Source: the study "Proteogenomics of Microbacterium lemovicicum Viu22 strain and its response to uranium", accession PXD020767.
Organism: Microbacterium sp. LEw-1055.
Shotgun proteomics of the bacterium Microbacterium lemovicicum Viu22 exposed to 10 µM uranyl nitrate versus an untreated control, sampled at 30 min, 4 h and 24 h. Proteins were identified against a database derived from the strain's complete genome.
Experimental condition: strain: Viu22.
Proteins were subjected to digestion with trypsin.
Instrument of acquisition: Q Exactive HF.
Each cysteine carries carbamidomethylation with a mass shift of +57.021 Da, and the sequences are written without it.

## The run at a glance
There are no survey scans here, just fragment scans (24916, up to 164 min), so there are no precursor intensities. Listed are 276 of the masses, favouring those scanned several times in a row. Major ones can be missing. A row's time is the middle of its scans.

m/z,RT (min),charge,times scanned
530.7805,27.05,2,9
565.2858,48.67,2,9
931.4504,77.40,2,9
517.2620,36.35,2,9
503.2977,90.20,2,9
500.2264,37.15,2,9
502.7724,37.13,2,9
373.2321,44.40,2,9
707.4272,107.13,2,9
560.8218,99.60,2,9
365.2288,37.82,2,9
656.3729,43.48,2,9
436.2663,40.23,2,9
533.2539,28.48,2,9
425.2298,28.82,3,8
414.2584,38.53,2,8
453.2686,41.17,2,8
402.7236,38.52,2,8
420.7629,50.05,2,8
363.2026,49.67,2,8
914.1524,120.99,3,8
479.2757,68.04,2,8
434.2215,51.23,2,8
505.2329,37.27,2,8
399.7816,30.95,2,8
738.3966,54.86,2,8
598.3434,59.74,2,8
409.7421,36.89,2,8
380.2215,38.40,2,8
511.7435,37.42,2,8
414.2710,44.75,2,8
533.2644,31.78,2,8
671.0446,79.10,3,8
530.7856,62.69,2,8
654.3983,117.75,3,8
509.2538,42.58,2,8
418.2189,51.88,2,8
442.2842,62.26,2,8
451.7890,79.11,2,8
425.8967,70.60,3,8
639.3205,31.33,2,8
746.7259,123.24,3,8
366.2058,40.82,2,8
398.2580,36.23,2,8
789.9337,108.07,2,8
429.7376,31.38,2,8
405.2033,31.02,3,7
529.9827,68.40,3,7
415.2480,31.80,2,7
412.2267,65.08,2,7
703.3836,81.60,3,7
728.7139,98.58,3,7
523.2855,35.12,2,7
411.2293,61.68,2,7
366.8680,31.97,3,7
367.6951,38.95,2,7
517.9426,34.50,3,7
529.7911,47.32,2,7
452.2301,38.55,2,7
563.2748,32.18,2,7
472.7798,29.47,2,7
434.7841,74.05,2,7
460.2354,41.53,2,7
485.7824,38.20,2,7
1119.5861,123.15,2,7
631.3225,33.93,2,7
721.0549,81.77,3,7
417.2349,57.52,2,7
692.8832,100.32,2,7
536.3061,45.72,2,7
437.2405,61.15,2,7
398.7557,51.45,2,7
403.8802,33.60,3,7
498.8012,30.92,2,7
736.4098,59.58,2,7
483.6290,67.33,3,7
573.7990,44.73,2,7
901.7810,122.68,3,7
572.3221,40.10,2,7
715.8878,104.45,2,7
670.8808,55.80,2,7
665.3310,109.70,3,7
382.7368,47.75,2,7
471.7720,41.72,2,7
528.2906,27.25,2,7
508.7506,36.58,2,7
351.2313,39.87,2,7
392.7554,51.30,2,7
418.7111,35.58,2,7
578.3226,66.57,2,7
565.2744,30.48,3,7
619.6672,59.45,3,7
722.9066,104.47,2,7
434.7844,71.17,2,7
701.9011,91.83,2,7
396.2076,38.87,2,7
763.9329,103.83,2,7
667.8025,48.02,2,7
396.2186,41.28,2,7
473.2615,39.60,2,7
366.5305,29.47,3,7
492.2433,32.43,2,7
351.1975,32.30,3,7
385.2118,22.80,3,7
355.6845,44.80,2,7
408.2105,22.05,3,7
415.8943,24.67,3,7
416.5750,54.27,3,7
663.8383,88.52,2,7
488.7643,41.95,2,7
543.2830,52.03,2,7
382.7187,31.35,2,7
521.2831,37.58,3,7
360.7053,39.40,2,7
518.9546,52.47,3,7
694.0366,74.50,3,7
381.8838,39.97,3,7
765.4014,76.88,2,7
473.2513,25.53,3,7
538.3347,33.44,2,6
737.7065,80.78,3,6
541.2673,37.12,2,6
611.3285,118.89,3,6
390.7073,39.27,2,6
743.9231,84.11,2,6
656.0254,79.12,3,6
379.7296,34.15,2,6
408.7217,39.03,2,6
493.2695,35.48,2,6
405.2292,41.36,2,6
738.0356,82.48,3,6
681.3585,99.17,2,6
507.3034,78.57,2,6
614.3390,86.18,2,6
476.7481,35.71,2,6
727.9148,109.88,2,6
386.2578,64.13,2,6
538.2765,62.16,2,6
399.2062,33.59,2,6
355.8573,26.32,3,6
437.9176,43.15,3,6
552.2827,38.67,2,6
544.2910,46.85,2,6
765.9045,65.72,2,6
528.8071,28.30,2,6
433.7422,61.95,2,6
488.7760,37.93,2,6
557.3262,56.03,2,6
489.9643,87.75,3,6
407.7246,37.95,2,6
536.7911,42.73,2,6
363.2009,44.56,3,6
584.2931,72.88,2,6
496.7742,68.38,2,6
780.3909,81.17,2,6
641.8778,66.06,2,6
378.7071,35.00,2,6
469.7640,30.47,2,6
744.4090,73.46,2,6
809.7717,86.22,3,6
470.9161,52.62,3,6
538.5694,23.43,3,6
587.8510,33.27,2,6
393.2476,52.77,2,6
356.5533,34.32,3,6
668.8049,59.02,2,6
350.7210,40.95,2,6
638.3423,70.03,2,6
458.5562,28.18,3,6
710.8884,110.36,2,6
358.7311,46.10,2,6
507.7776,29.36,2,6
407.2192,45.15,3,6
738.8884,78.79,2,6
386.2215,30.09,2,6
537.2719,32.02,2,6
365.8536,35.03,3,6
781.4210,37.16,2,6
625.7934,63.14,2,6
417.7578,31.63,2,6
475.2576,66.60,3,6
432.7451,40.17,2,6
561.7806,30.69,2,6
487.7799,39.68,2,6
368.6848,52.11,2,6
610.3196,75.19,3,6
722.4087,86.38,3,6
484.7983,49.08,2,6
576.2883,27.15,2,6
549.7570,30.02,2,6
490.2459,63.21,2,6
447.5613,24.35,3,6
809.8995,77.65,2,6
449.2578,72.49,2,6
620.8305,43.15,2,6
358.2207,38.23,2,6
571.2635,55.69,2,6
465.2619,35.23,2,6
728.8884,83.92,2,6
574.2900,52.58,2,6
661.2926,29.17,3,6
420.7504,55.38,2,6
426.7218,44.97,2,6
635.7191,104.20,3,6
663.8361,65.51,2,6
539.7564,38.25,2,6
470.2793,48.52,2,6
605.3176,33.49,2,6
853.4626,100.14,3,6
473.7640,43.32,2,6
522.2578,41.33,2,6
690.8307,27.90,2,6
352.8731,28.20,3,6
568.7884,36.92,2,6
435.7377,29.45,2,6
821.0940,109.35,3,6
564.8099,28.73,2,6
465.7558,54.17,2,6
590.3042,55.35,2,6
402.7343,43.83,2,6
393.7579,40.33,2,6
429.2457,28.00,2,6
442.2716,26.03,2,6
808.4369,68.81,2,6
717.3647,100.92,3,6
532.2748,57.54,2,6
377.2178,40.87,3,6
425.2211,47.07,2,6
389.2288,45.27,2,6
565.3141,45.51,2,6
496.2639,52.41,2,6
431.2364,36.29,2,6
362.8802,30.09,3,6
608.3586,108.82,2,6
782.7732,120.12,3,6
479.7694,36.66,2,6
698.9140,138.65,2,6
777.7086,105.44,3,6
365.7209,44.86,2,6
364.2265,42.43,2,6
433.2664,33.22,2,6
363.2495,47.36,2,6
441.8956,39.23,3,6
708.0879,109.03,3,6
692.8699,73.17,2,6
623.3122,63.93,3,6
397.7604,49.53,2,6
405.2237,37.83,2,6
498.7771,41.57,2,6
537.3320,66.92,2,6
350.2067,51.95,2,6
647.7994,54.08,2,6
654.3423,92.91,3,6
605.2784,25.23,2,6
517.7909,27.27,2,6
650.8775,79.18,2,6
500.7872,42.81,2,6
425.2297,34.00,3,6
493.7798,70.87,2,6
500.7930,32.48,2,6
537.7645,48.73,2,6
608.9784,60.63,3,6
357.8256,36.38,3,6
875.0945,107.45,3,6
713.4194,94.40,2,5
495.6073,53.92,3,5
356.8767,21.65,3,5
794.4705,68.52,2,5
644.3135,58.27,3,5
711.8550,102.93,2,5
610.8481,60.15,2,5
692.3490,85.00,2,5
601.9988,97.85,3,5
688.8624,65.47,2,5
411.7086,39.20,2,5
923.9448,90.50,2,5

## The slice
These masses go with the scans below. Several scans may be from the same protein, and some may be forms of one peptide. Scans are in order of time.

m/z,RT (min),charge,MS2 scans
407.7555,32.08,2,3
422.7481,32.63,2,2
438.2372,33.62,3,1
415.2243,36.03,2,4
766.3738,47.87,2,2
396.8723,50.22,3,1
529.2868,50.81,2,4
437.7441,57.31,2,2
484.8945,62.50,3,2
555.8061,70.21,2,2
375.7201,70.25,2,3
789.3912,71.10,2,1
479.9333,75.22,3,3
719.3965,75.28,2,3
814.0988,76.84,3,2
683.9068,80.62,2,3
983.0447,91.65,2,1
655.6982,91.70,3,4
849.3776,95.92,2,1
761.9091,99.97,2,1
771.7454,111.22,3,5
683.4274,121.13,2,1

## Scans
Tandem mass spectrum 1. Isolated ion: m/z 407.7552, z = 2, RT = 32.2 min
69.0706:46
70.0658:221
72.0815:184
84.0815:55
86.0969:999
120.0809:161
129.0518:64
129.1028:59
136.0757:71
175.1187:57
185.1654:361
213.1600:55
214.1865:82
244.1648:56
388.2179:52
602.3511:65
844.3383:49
Annotated peaks: 244.1648 is y2 +PK | 388.2179 is y4 +SG | 602.3511 is y6 +IT | 213.1600 is b2 +IV | 129.1028 is y1-H2O | 185.1654 is a2 | 70.0658 is P immonium | 72.0815 is V immonium | 84.0815 is K-NH3 immonium | 86.0969 is L/I immonium
Ranked matches:
1. IVITSGPK, 90%
From: FHA domain-containing protein (MTE01_18670, A0A4Y3QLF4, Microbacterium testaceum)

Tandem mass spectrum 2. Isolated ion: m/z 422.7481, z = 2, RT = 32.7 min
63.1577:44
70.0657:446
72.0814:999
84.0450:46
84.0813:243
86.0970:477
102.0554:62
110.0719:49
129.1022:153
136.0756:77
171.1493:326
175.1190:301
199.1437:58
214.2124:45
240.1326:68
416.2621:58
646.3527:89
Annotated peaks: 175.1190 is y1 +R | 416.2621 is y4 +LAG | 646.3527 is y6 +TE | 199.1437 is b2 +VV | 171.1493 is a2 | 72.0814 is V immonium | 84.0450 is E-H2O immonium | 86.0970 is L/I immonium | 102.0554 is E immonium
Ranked matches:
1. VVTELAGR, 90%
From: Co-chaperone YbbN (DC432_13635, A0A2T7W566, Microbacterium testaceum)

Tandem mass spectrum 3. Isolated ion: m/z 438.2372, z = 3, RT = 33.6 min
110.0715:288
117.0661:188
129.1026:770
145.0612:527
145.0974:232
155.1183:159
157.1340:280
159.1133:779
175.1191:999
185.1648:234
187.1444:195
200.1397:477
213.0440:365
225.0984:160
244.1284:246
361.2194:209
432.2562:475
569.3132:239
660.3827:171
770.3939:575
Annotated peaks: 175.1191 is y1 +R | 361.2194 is y3 +SV | 432.2562 is y4 +A | 569.3132 is y5 +H | 770.3939 is y7 +NS | 145.0612 is b2 +SG | 244.1284 is b3 +V | 117.0661 is a2 | 225.0984 is int(SH) | 110.0715 is H immonium
Ranked matches:
1. SGVLSVNSHASVR, 99%

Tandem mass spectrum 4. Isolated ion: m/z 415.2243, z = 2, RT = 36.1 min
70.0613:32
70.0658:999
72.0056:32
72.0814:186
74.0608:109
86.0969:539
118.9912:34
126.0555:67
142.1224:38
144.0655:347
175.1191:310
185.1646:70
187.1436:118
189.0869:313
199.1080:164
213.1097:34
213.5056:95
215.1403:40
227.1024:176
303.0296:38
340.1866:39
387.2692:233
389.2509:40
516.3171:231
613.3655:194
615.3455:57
Annotated peaks: 175.1191 is y1 +R | 387.2692 is y3 +IV | 516.3171 is y4 +E | 613.3655 is y5 +P | 189.0869 is a2 | 199.1080 is int(TP) | 227.1024 is int(PE) | 340.1866 is int(PEI) | 70.0658 is P immonium | 72.0814 is V immonium | 74.0608 is T immonium | 86.0969 is L/I immonium
Ranked matches:
1. DTPEIVR, 70%
2. anything else, 30%

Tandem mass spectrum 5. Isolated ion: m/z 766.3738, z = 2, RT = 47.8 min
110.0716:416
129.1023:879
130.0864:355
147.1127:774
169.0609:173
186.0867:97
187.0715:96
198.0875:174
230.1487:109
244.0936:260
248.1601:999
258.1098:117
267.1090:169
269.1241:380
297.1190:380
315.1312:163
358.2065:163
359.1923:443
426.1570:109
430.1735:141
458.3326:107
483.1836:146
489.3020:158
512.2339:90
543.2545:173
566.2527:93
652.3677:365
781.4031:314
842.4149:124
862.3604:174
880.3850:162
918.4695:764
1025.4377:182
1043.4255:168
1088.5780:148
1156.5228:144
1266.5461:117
Annotated peaks: 147.1127 is y1 +K | 248.1601 is y2 +T | 489.3020 is y4 +LQ | 652.3677 is y5 +Y | 781.4031 is y6 +E | 918.4695 is y7 +H | 1088.5780 is y9 +GI | 187.0715 is b2 +EG | 244.0936 is b3 +G | 315.1312 is b4 +A | 880.3850 is b9 | 1043.4255 is b10 +Y | 1156.5228 is b11 +L | 129.1023 is y1-H2O | 130.0864 is y1-NH3 | 230.1487 is y2-H2O | 358.2065 is y3-H2O | 359.1923 is y3-NH3 | 169.0609 is b2-H2O | 297.1190 is b4-H2O | 426.1570 is b5-H2O | 483.1836 is b6-H2O | 862.3604 is b9-H2O | 1025.4377 is b10-H2O | 186.0867 is int(GGA) | 258.1098 is int(GAE) | 267.1090 is int(HE) | 430.1735 is int(HEY) | 543.2545 is int(IHEY) | 110.0716 is H immonium
Ranked matches:
1. EGGAEGIHEYLQTK, 99%

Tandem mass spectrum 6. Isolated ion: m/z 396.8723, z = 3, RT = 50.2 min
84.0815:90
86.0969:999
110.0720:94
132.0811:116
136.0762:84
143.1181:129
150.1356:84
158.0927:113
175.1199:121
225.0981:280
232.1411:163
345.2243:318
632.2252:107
Annotated peaks: 175.1199 is y1 +R | 232.1411 is y2 +G | 345.2243 is y3 +I | 225.0981 is b2 +SH | 632.2252 is b5 +YED | 158.0927 is y1-NH3 | 86.0969 is L/I immonium | 110.0720 is H immonium | 136.0762 is Y immonium
Ranked matches:
1. SHYEDVLIGR, 99%
From: Phosphate:nucleotide phosphotransferase (NS220_06680, A0A147EYC9, Microbacterium testaceum)

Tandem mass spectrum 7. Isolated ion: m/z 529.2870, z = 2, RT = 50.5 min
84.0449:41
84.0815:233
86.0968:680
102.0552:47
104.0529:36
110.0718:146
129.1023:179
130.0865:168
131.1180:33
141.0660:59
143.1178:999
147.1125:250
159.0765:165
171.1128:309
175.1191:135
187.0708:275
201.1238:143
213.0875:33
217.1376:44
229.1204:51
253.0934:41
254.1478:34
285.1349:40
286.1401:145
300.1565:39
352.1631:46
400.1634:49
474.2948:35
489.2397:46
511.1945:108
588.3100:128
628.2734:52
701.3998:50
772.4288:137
Annotated peaks: 175.1191 is y1 +R | 489.2397 is y4 +QEG | 588.3100 is y5 +V | 701.3998 is y6 +L | 772.4288 is y7 +A | 187.0708 is b2 +DA | 286.1401 is b3 +V | 159.0765 is a2 | 84.0449 is E-H2O immonium | 86.0968 is L/I immonium | 102.0552 is E immonium
Ranked matches:
1. DAVALVQEGR, 99%

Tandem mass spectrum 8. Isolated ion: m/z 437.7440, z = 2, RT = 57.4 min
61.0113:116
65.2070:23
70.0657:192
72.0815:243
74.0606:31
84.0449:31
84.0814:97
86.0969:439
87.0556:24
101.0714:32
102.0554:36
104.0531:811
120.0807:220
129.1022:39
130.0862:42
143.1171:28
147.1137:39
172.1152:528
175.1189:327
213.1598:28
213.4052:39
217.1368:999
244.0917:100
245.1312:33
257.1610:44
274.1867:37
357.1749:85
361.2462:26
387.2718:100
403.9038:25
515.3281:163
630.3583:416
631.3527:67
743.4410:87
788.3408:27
Annotated peaks: 175.1189 is y1 +R | 274.1867 is y2 +V | 387.2718 is y3 +L | 515.3281 is y4 +Q | 630.3583 is y5 +D | 743.4410 is y6 +L | 245.1312 is b2 +ML | 257.1610 is y2-NH3 | 217.1368 is a2 | 213.1598 is int(LV) | 244.0917 is int(DQ) | 357.1749 is int(LDQ) | 72.0815 is V immonium | 84.0449 is Q-NH3 immonium | 86.0969 is L/I immonium | 101.0714 is Q immonium | 104.0531 is M immonium
Ranked matches:
1. MLDQLVR, 98%
From: Phage shock protein A (MTE01_04640, A0A4Y3QHX8, Microbacterium testaceum)

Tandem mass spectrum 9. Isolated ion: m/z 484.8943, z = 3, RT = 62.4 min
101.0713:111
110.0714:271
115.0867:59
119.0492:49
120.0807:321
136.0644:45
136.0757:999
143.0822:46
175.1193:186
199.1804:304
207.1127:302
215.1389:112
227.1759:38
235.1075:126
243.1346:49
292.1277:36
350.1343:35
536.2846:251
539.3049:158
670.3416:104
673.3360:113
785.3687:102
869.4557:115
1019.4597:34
Annotated peaks: 175.1193 is y1 +R | 539.3049 is y5 | 670.3416 is y6 +M | 785.3687 is y7 +D | 1019.4597 is y9 +SF | 292.1277 is b3 +GAY | 101.0713 is a2 | 115.0867 is int(AA-CO) | 143.0822 is int(AA) | 207.1127 is int(AY-CO) | 235.1075 is int(AY) | 350.1343 is int(SFD) | 110.0714 is H immonium | 120.0807 is F immonium | 136.0757 is Y immonium
Ranked matches:
1. GAYAASFDMGGLHR, 90%
From: Putrescine oxidase (RSA3_17710, A0A147F2E3, Microbacterium testaceum)

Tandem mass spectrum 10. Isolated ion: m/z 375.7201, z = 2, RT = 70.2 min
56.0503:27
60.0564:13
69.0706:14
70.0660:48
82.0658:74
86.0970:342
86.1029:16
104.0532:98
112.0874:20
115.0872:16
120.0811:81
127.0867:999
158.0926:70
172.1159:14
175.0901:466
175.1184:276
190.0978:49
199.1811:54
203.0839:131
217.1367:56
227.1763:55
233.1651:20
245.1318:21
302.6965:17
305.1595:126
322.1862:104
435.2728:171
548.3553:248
Annotated peaks: -
Ranked matches: unidentified

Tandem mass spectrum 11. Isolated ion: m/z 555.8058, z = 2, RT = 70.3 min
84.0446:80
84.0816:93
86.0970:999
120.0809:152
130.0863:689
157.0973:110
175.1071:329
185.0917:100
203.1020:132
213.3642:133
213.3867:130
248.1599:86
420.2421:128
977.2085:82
Annotated peaks: 248.1599 is y2 +TK | 420.2421 is y4 +TA | 203.1020 is b2 +TT | 130.0863 is y1-NH3 | 185.0917 is b2-H2O | 175.1071 is a2 | 84.0816 is K-NH3 immonium | 86.0970 is L/I immonium | 120.0809 is F immonium
Ranked matches:
1. TTIDFITATK, 90%

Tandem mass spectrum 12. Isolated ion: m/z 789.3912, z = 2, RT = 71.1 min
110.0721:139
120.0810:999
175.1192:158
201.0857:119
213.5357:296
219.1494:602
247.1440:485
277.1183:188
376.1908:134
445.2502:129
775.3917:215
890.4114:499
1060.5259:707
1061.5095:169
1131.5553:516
Annotated peaks: 175.1192 is y1 +R | 445.2502 is y4 +AAQ | 775.3917 is y7 +QAM | 890.4114 is y8 +D | 1060.5259 is y10 +GI | 1131.5553 is y11 +A | 247.1440 is b2 +VF | 376.1908 is b3 +E | 219.1494 is a2 | 201.0857 is int(EA) | 277.1183 is int(FE) | 120.0810 is F immonium
Ranked matches:
1. VFEAAGIDQAMAAQR, 99%

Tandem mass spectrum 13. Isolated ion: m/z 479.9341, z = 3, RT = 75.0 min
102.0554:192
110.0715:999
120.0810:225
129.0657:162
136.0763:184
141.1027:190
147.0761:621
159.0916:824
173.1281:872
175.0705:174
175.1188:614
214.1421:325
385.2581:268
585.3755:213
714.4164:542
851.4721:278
Annotated peaks: 175.1188 is y1 +R | 385.2581 is y3 +PL | 585.3755 is y5 +SI | 714.4164 is y6 +E | 851.4721 is y7 +H | 175.0705 is b2 +SS | 147.0761 is a2 | 102.0554 is E immonium | 110.0715 is H immonium | 159.0916 is W immonium
Ranked matches:
1. SSIWLHESIPLR, 99%

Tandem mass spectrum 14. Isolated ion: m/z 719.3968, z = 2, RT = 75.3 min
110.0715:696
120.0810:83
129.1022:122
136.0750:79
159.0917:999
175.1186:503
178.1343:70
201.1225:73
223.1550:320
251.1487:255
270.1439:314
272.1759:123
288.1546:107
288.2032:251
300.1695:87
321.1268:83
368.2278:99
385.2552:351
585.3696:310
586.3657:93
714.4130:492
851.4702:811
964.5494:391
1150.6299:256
The same neutral mass as scan 13, at another charge and at about the same time. Shared peaks include that scan's y1, y3, y5, y6 and y7.
Annotated peaks: 175.1186 is y1 +R | 288.2032 is y2 +L | 385.2552 is y3 +P | 585.3696 is y5 +SI | 714.4130 is y6 +E | 851.4702 is y7 +H | 964.5494 is y8 +L | 1150.6299 is y9 +W | 288.1546 is b3 +SSI | 368.2278 is y3-NH3 | 270.1439 is b3-H2O | 201.1225 is int(SI) | 223.1550 is int(LH-CO) | 251.1487 is int(LH) | 272.1759 is int(IW-CO) | 300.1695 is int(IW) | 110.0715 is H immonium | 159.0917 is W immonium
Ranked matches:
1. SSIWLHESIPLR, 99%

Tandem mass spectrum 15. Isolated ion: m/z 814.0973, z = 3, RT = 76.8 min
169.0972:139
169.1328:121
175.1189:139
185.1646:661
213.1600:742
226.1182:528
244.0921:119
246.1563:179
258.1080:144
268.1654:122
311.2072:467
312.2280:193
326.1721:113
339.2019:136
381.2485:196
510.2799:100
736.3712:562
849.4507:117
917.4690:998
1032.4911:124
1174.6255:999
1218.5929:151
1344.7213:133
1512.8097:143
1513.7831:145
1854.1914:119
Annotated peaks: 175.1189 is y1 +R | 510.2799 is y4 +HTP | 736.3712 is y6 +PE | 849.4507 is y7 +L | 1174.6255 is y10 +PVE | 1344.7213 is y12 +GL | 1512.8097 is y14 +PA | 213.1600 is b2 +VL | 185.1646 is a2 | 169.0972 is int(AP) | 226.1182 is int(PAG) | 244.0921 is int(QD) | 258.1080 is int(DAA) | 268.1654 is int(GLP) | 326.1721 is int(PVE) | 339.2019 is int(PAGL)
Ranked matches:
1. VLQDAAASTAPAGLPVELPEHTPR, 90%
Another precursor seems to contribute: VLVVSVDPGISTTDAR [z=2] - 246.1563 is y2 | 312.2280 is b3 | 917.4690 is y9 | 1032.4911 is y10 | 1218.5929 is y12

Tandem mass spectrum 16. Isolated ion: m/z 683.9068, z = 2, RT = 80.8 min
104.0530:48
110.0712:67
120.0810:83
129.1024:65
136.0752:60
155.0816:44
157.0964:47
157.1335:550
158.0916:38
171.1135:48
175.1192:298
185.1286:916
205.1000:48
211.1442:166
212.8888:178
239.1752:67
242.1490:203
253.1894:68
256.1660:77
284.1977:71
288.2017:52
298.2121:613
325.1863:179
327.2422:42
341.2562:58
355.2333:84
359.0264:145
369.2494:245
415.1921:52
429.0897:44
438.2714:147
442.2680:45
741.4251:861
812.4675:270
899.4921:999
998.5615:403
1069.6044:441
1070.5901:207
Annotated peaks: 175.1192 is y1 +R | 741.4251 is y6 | 812.4675 is y7 +A | 899.4921 is y8 +S | 998.5615 is y9 +V | 1069.6044 is y10 +A | 185.1286 is b2 +AL | 298.2121 is b3 +I | 369.2494 is b4 +A | 158.0916 is y1-NH3 | 415.1921 is y3-NH3 | 157.1335 is a2 | 341.2562 is a4 | 171.1135 is int(AV) | 211.1442 is int(PL) | 284.1977 is int(IAV) | 438.2714 is int(PLVQ)
Ranked matches:
1. ALIAVSAPLVQER, 99%

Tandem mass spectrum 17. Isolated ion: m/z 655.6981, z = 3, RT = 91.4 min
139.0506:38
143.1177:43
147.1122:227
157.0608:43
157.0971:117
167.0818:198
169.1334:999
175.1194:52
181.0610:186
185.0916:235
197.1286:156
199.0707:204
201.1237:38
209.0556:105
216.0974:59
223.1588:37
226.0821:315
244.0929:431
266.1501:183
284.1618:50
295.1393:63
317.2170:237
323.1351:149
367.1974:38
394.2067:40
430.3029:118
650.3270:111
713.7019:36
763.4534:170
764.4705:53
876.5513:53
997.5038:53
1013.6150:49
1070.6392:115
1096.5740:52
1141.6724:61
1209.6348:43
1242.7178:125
Annotated peaks: 147.1122 is y1 +K | 317.2170 is y3 +GL | 430.3029 is y4 +I | 876.5513 is y8 | 1013.6150 is y9 +H | 1070.6392 is y10 +G | 1141.6724 is y11 +A | 1242.7178 is y12 +T | 763.4534 is y15++ +PSV | 244.0929 is b2 +EN | 226.0821 is b2-H2O | 323.1351 is b3-H2O | 216.0974 is a2 | 266.1501 is int(VPS-H2O) | 284.1618 is int(VPS)
Ranked matches:
1. ENPVPSVTAGHIYAVIGLK, 99%

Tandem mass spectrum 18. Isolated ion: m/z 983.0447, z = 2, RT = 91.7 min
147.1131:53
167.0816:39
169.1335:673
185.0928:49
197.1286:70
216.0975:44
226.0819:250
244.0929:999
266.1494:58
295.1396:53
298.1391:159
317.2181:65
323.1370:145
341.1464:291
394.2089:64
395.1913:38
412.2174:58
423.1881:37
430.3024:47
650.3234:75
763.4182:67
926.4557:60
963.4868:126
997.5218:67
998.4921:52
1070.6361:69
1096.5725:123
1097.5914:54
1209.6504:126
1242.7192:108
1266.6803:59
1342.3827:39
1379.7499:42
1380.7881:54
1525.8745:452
The same neutral mass as scan 17, at another charge and at about the same time. Shared peaks include scan 17's b2, y1, y3, y4, y10 and y12.
Annotated peaks: 147.1131 is y1 +K | 317.2181 is y3 +GL | 430.3024 is y4 +I | 1070.6361 is y10 | 1242.7192 is y12 +TA | 1525.8745 is y15 +PSV | 244.0929 is b2 +EN | 341.1464 is b3 +P | 226.0819 is b2-H2O | 323.1370 is b3-H2O | 423.1881 is b4-NH3 | 216.0975 is a2 | 167.0816 is int(PS-H2O) | 169.1335 is int(PV-CO) | 185.0928 is int(PS) | 197.1286 is int(PV)
Ranked matches:
1. ENPVPSVTAGHIYAVIGLK, 90%

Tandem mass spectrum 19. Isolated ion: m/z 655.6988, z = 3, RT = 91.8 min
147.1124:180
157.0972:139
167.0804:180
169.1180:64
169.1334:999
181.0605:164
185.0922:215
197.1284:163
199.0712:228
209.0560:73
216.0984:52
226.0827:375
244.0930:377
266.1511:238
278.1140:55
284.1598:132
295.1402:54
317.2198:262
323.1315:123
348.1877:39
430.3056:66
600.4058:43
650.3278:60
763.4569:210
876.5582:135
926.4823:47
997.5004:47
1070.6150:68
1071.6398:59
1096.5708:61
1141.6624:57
Same neutral mass as scan 18, in a different charge state and at about the same time. Shared peaks include scan 18's b2, y1, y3, y4 and y10.
Annotated peaks: 147.1124 is y1 +K | 317.2198 is y3 +GL | 430.3056 is y4 +I | 600.4058 is y6 +AV | 763.4569 is y7 +Y | 876.5582 is y8 +I | 1070.6150 is y10 +GH | 1141.6624 is y11 +A | 244.0930 is b2 +EN | 226.0827 is b2-H2O | 323.1315 is b3-H2O | 216.0984 is a2 | 266.1511 is int(VPS-H2O) | 284.1598 is int(VPS) | 348.1877 is int(IYA)
Ranked matches:
1. ENPVPSVTAGHIYAVIGLK, 99%

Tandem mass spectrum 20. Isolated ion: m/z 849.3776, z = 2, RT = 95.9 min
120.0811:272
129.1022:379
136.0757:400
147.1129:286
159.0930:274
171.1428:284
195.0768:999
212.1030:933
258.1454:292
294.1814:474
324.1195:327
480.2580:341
Annotated peaks: 147.1129 is y1 +K | 294.1814 is y2 +F | 480.2580 is y3 +W | 212.1030 is b2 +NP | 129.1022 is y1-H2O | 195.0768 is b2-NH3 | 324.1195 is b3-NH3 | 120.0811 is F immonium | 159.0930 is W immonium
Ranked matches:
1. NPEATAEAFDGDWFK, 90%

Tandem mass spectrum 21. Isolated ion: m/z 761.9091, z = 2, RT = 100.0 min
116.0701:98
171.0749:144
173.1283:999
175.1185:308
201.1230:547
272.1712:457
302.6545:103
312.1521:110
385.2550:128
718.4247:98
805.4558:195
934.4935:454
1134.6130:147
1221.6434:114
Annotated peaks: 175.1185 is y1 +R | 272.1712 is y2 +P | 385.2550 is y3 +I | 718.4247 is y6 +FSV | 805.4558 is y7 +S | 934.4935 is y8 +E | 1134.6130 is y10 +SI | 1221.6434 is y11 +S | 201.1230 is b2 +SL | 173.1283 is a2
Ranked matches:
1. SLTSSIESFSVIPR, 99%

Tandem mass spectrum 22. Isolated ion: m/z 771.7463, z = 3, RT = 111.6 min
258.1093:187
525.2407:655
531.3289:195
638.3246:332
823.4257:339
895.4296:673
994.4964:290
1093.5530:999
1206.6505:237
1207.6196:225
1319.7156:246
Annotated peaks: 531.3289 is y5 | 823.4257 is y7 +YE | 1093.5530 is y10 +GNV | 1206.6505 is y11 +I | 1319.7156 is y12 +L | 525.2407 is b6 | 638.3246 is b7 +L | 895.4296 is b9 +EQ | 994.4964 is b10 +V | 258.1093 is int(EQ)
Ranked matches:
1. HTSGAALEQVLIGNVYEGLVSR, 90%

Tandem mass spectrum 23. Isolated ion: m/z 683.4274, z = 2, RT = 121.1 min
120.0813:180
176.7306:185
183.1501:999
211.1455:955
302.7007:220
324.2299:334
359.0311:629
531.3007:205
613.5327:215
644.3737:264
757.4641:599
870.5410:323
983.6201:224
Annotated peaks: 644.3737 is y5 | 757.4641 is y6 +L | 870.5410 is y7 +L | 983.6201 is y8 +L | 324.2299 is int(PLL)
Ranked matches:
1. TAPLLLLIDIQR, 90%

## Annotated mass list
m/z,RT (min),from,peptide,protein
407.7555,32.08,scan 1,IVITSGPK,FHA domain-containing protein (A0A4Y3QLF4)
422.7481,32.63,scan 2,VVTELAGR,Co-chaperone YbbN (A0A2T7W566)
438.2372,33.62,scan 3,SGVLSVNSHASVR,-
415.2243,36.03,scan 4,DTPEIVR (uncertain),-
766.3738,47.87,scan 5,EGGAEGIHEYLQTK,-
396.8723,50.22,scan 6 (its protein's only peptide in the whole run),SHYEDVLIGR,Phosphate:nucleotide phosphotransferase (A0A147EYC9) (rests on one peptide)
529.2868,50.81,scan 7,DAVALVQEGR,-
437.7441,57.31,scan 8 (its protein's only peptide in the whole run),MLDQLVR,Phage shock protein A (A0A4Y3QHX8) (rests on one peptide)
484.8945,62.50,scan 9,GAYAASFDMGGLHR,Putrescine oxidase (A0A147F2E3)
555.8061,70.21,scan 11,TTIDFITATK,-
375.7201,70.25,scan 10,unlabelled,-
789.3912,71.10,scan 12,VFEAAGIDQAMAAQR,-
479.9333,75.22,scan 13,SSIWLHESIPLR,-
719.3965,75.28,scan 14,SSIWLHESIPLR,-
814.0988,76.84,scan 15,VLQDAAASTAPAGLPVELPEHTPR,-
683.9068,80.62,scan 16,ALIAVSAPLVQER,-
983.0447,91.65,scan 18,ENPVPSVTAGHIYAVIGLK,-
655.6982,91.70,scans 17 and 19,ENPVPSVTAGHIYAVIGLK,-
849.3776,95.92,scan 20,NPEATAEAFDGDWFK,-
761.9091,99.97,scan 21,SLTSSIESFSVIPR,-
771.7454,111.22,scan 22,HTSGAALEQVLIGNVYEGLVSR,-
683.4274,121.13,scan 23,TAPLLLLIDIQR,-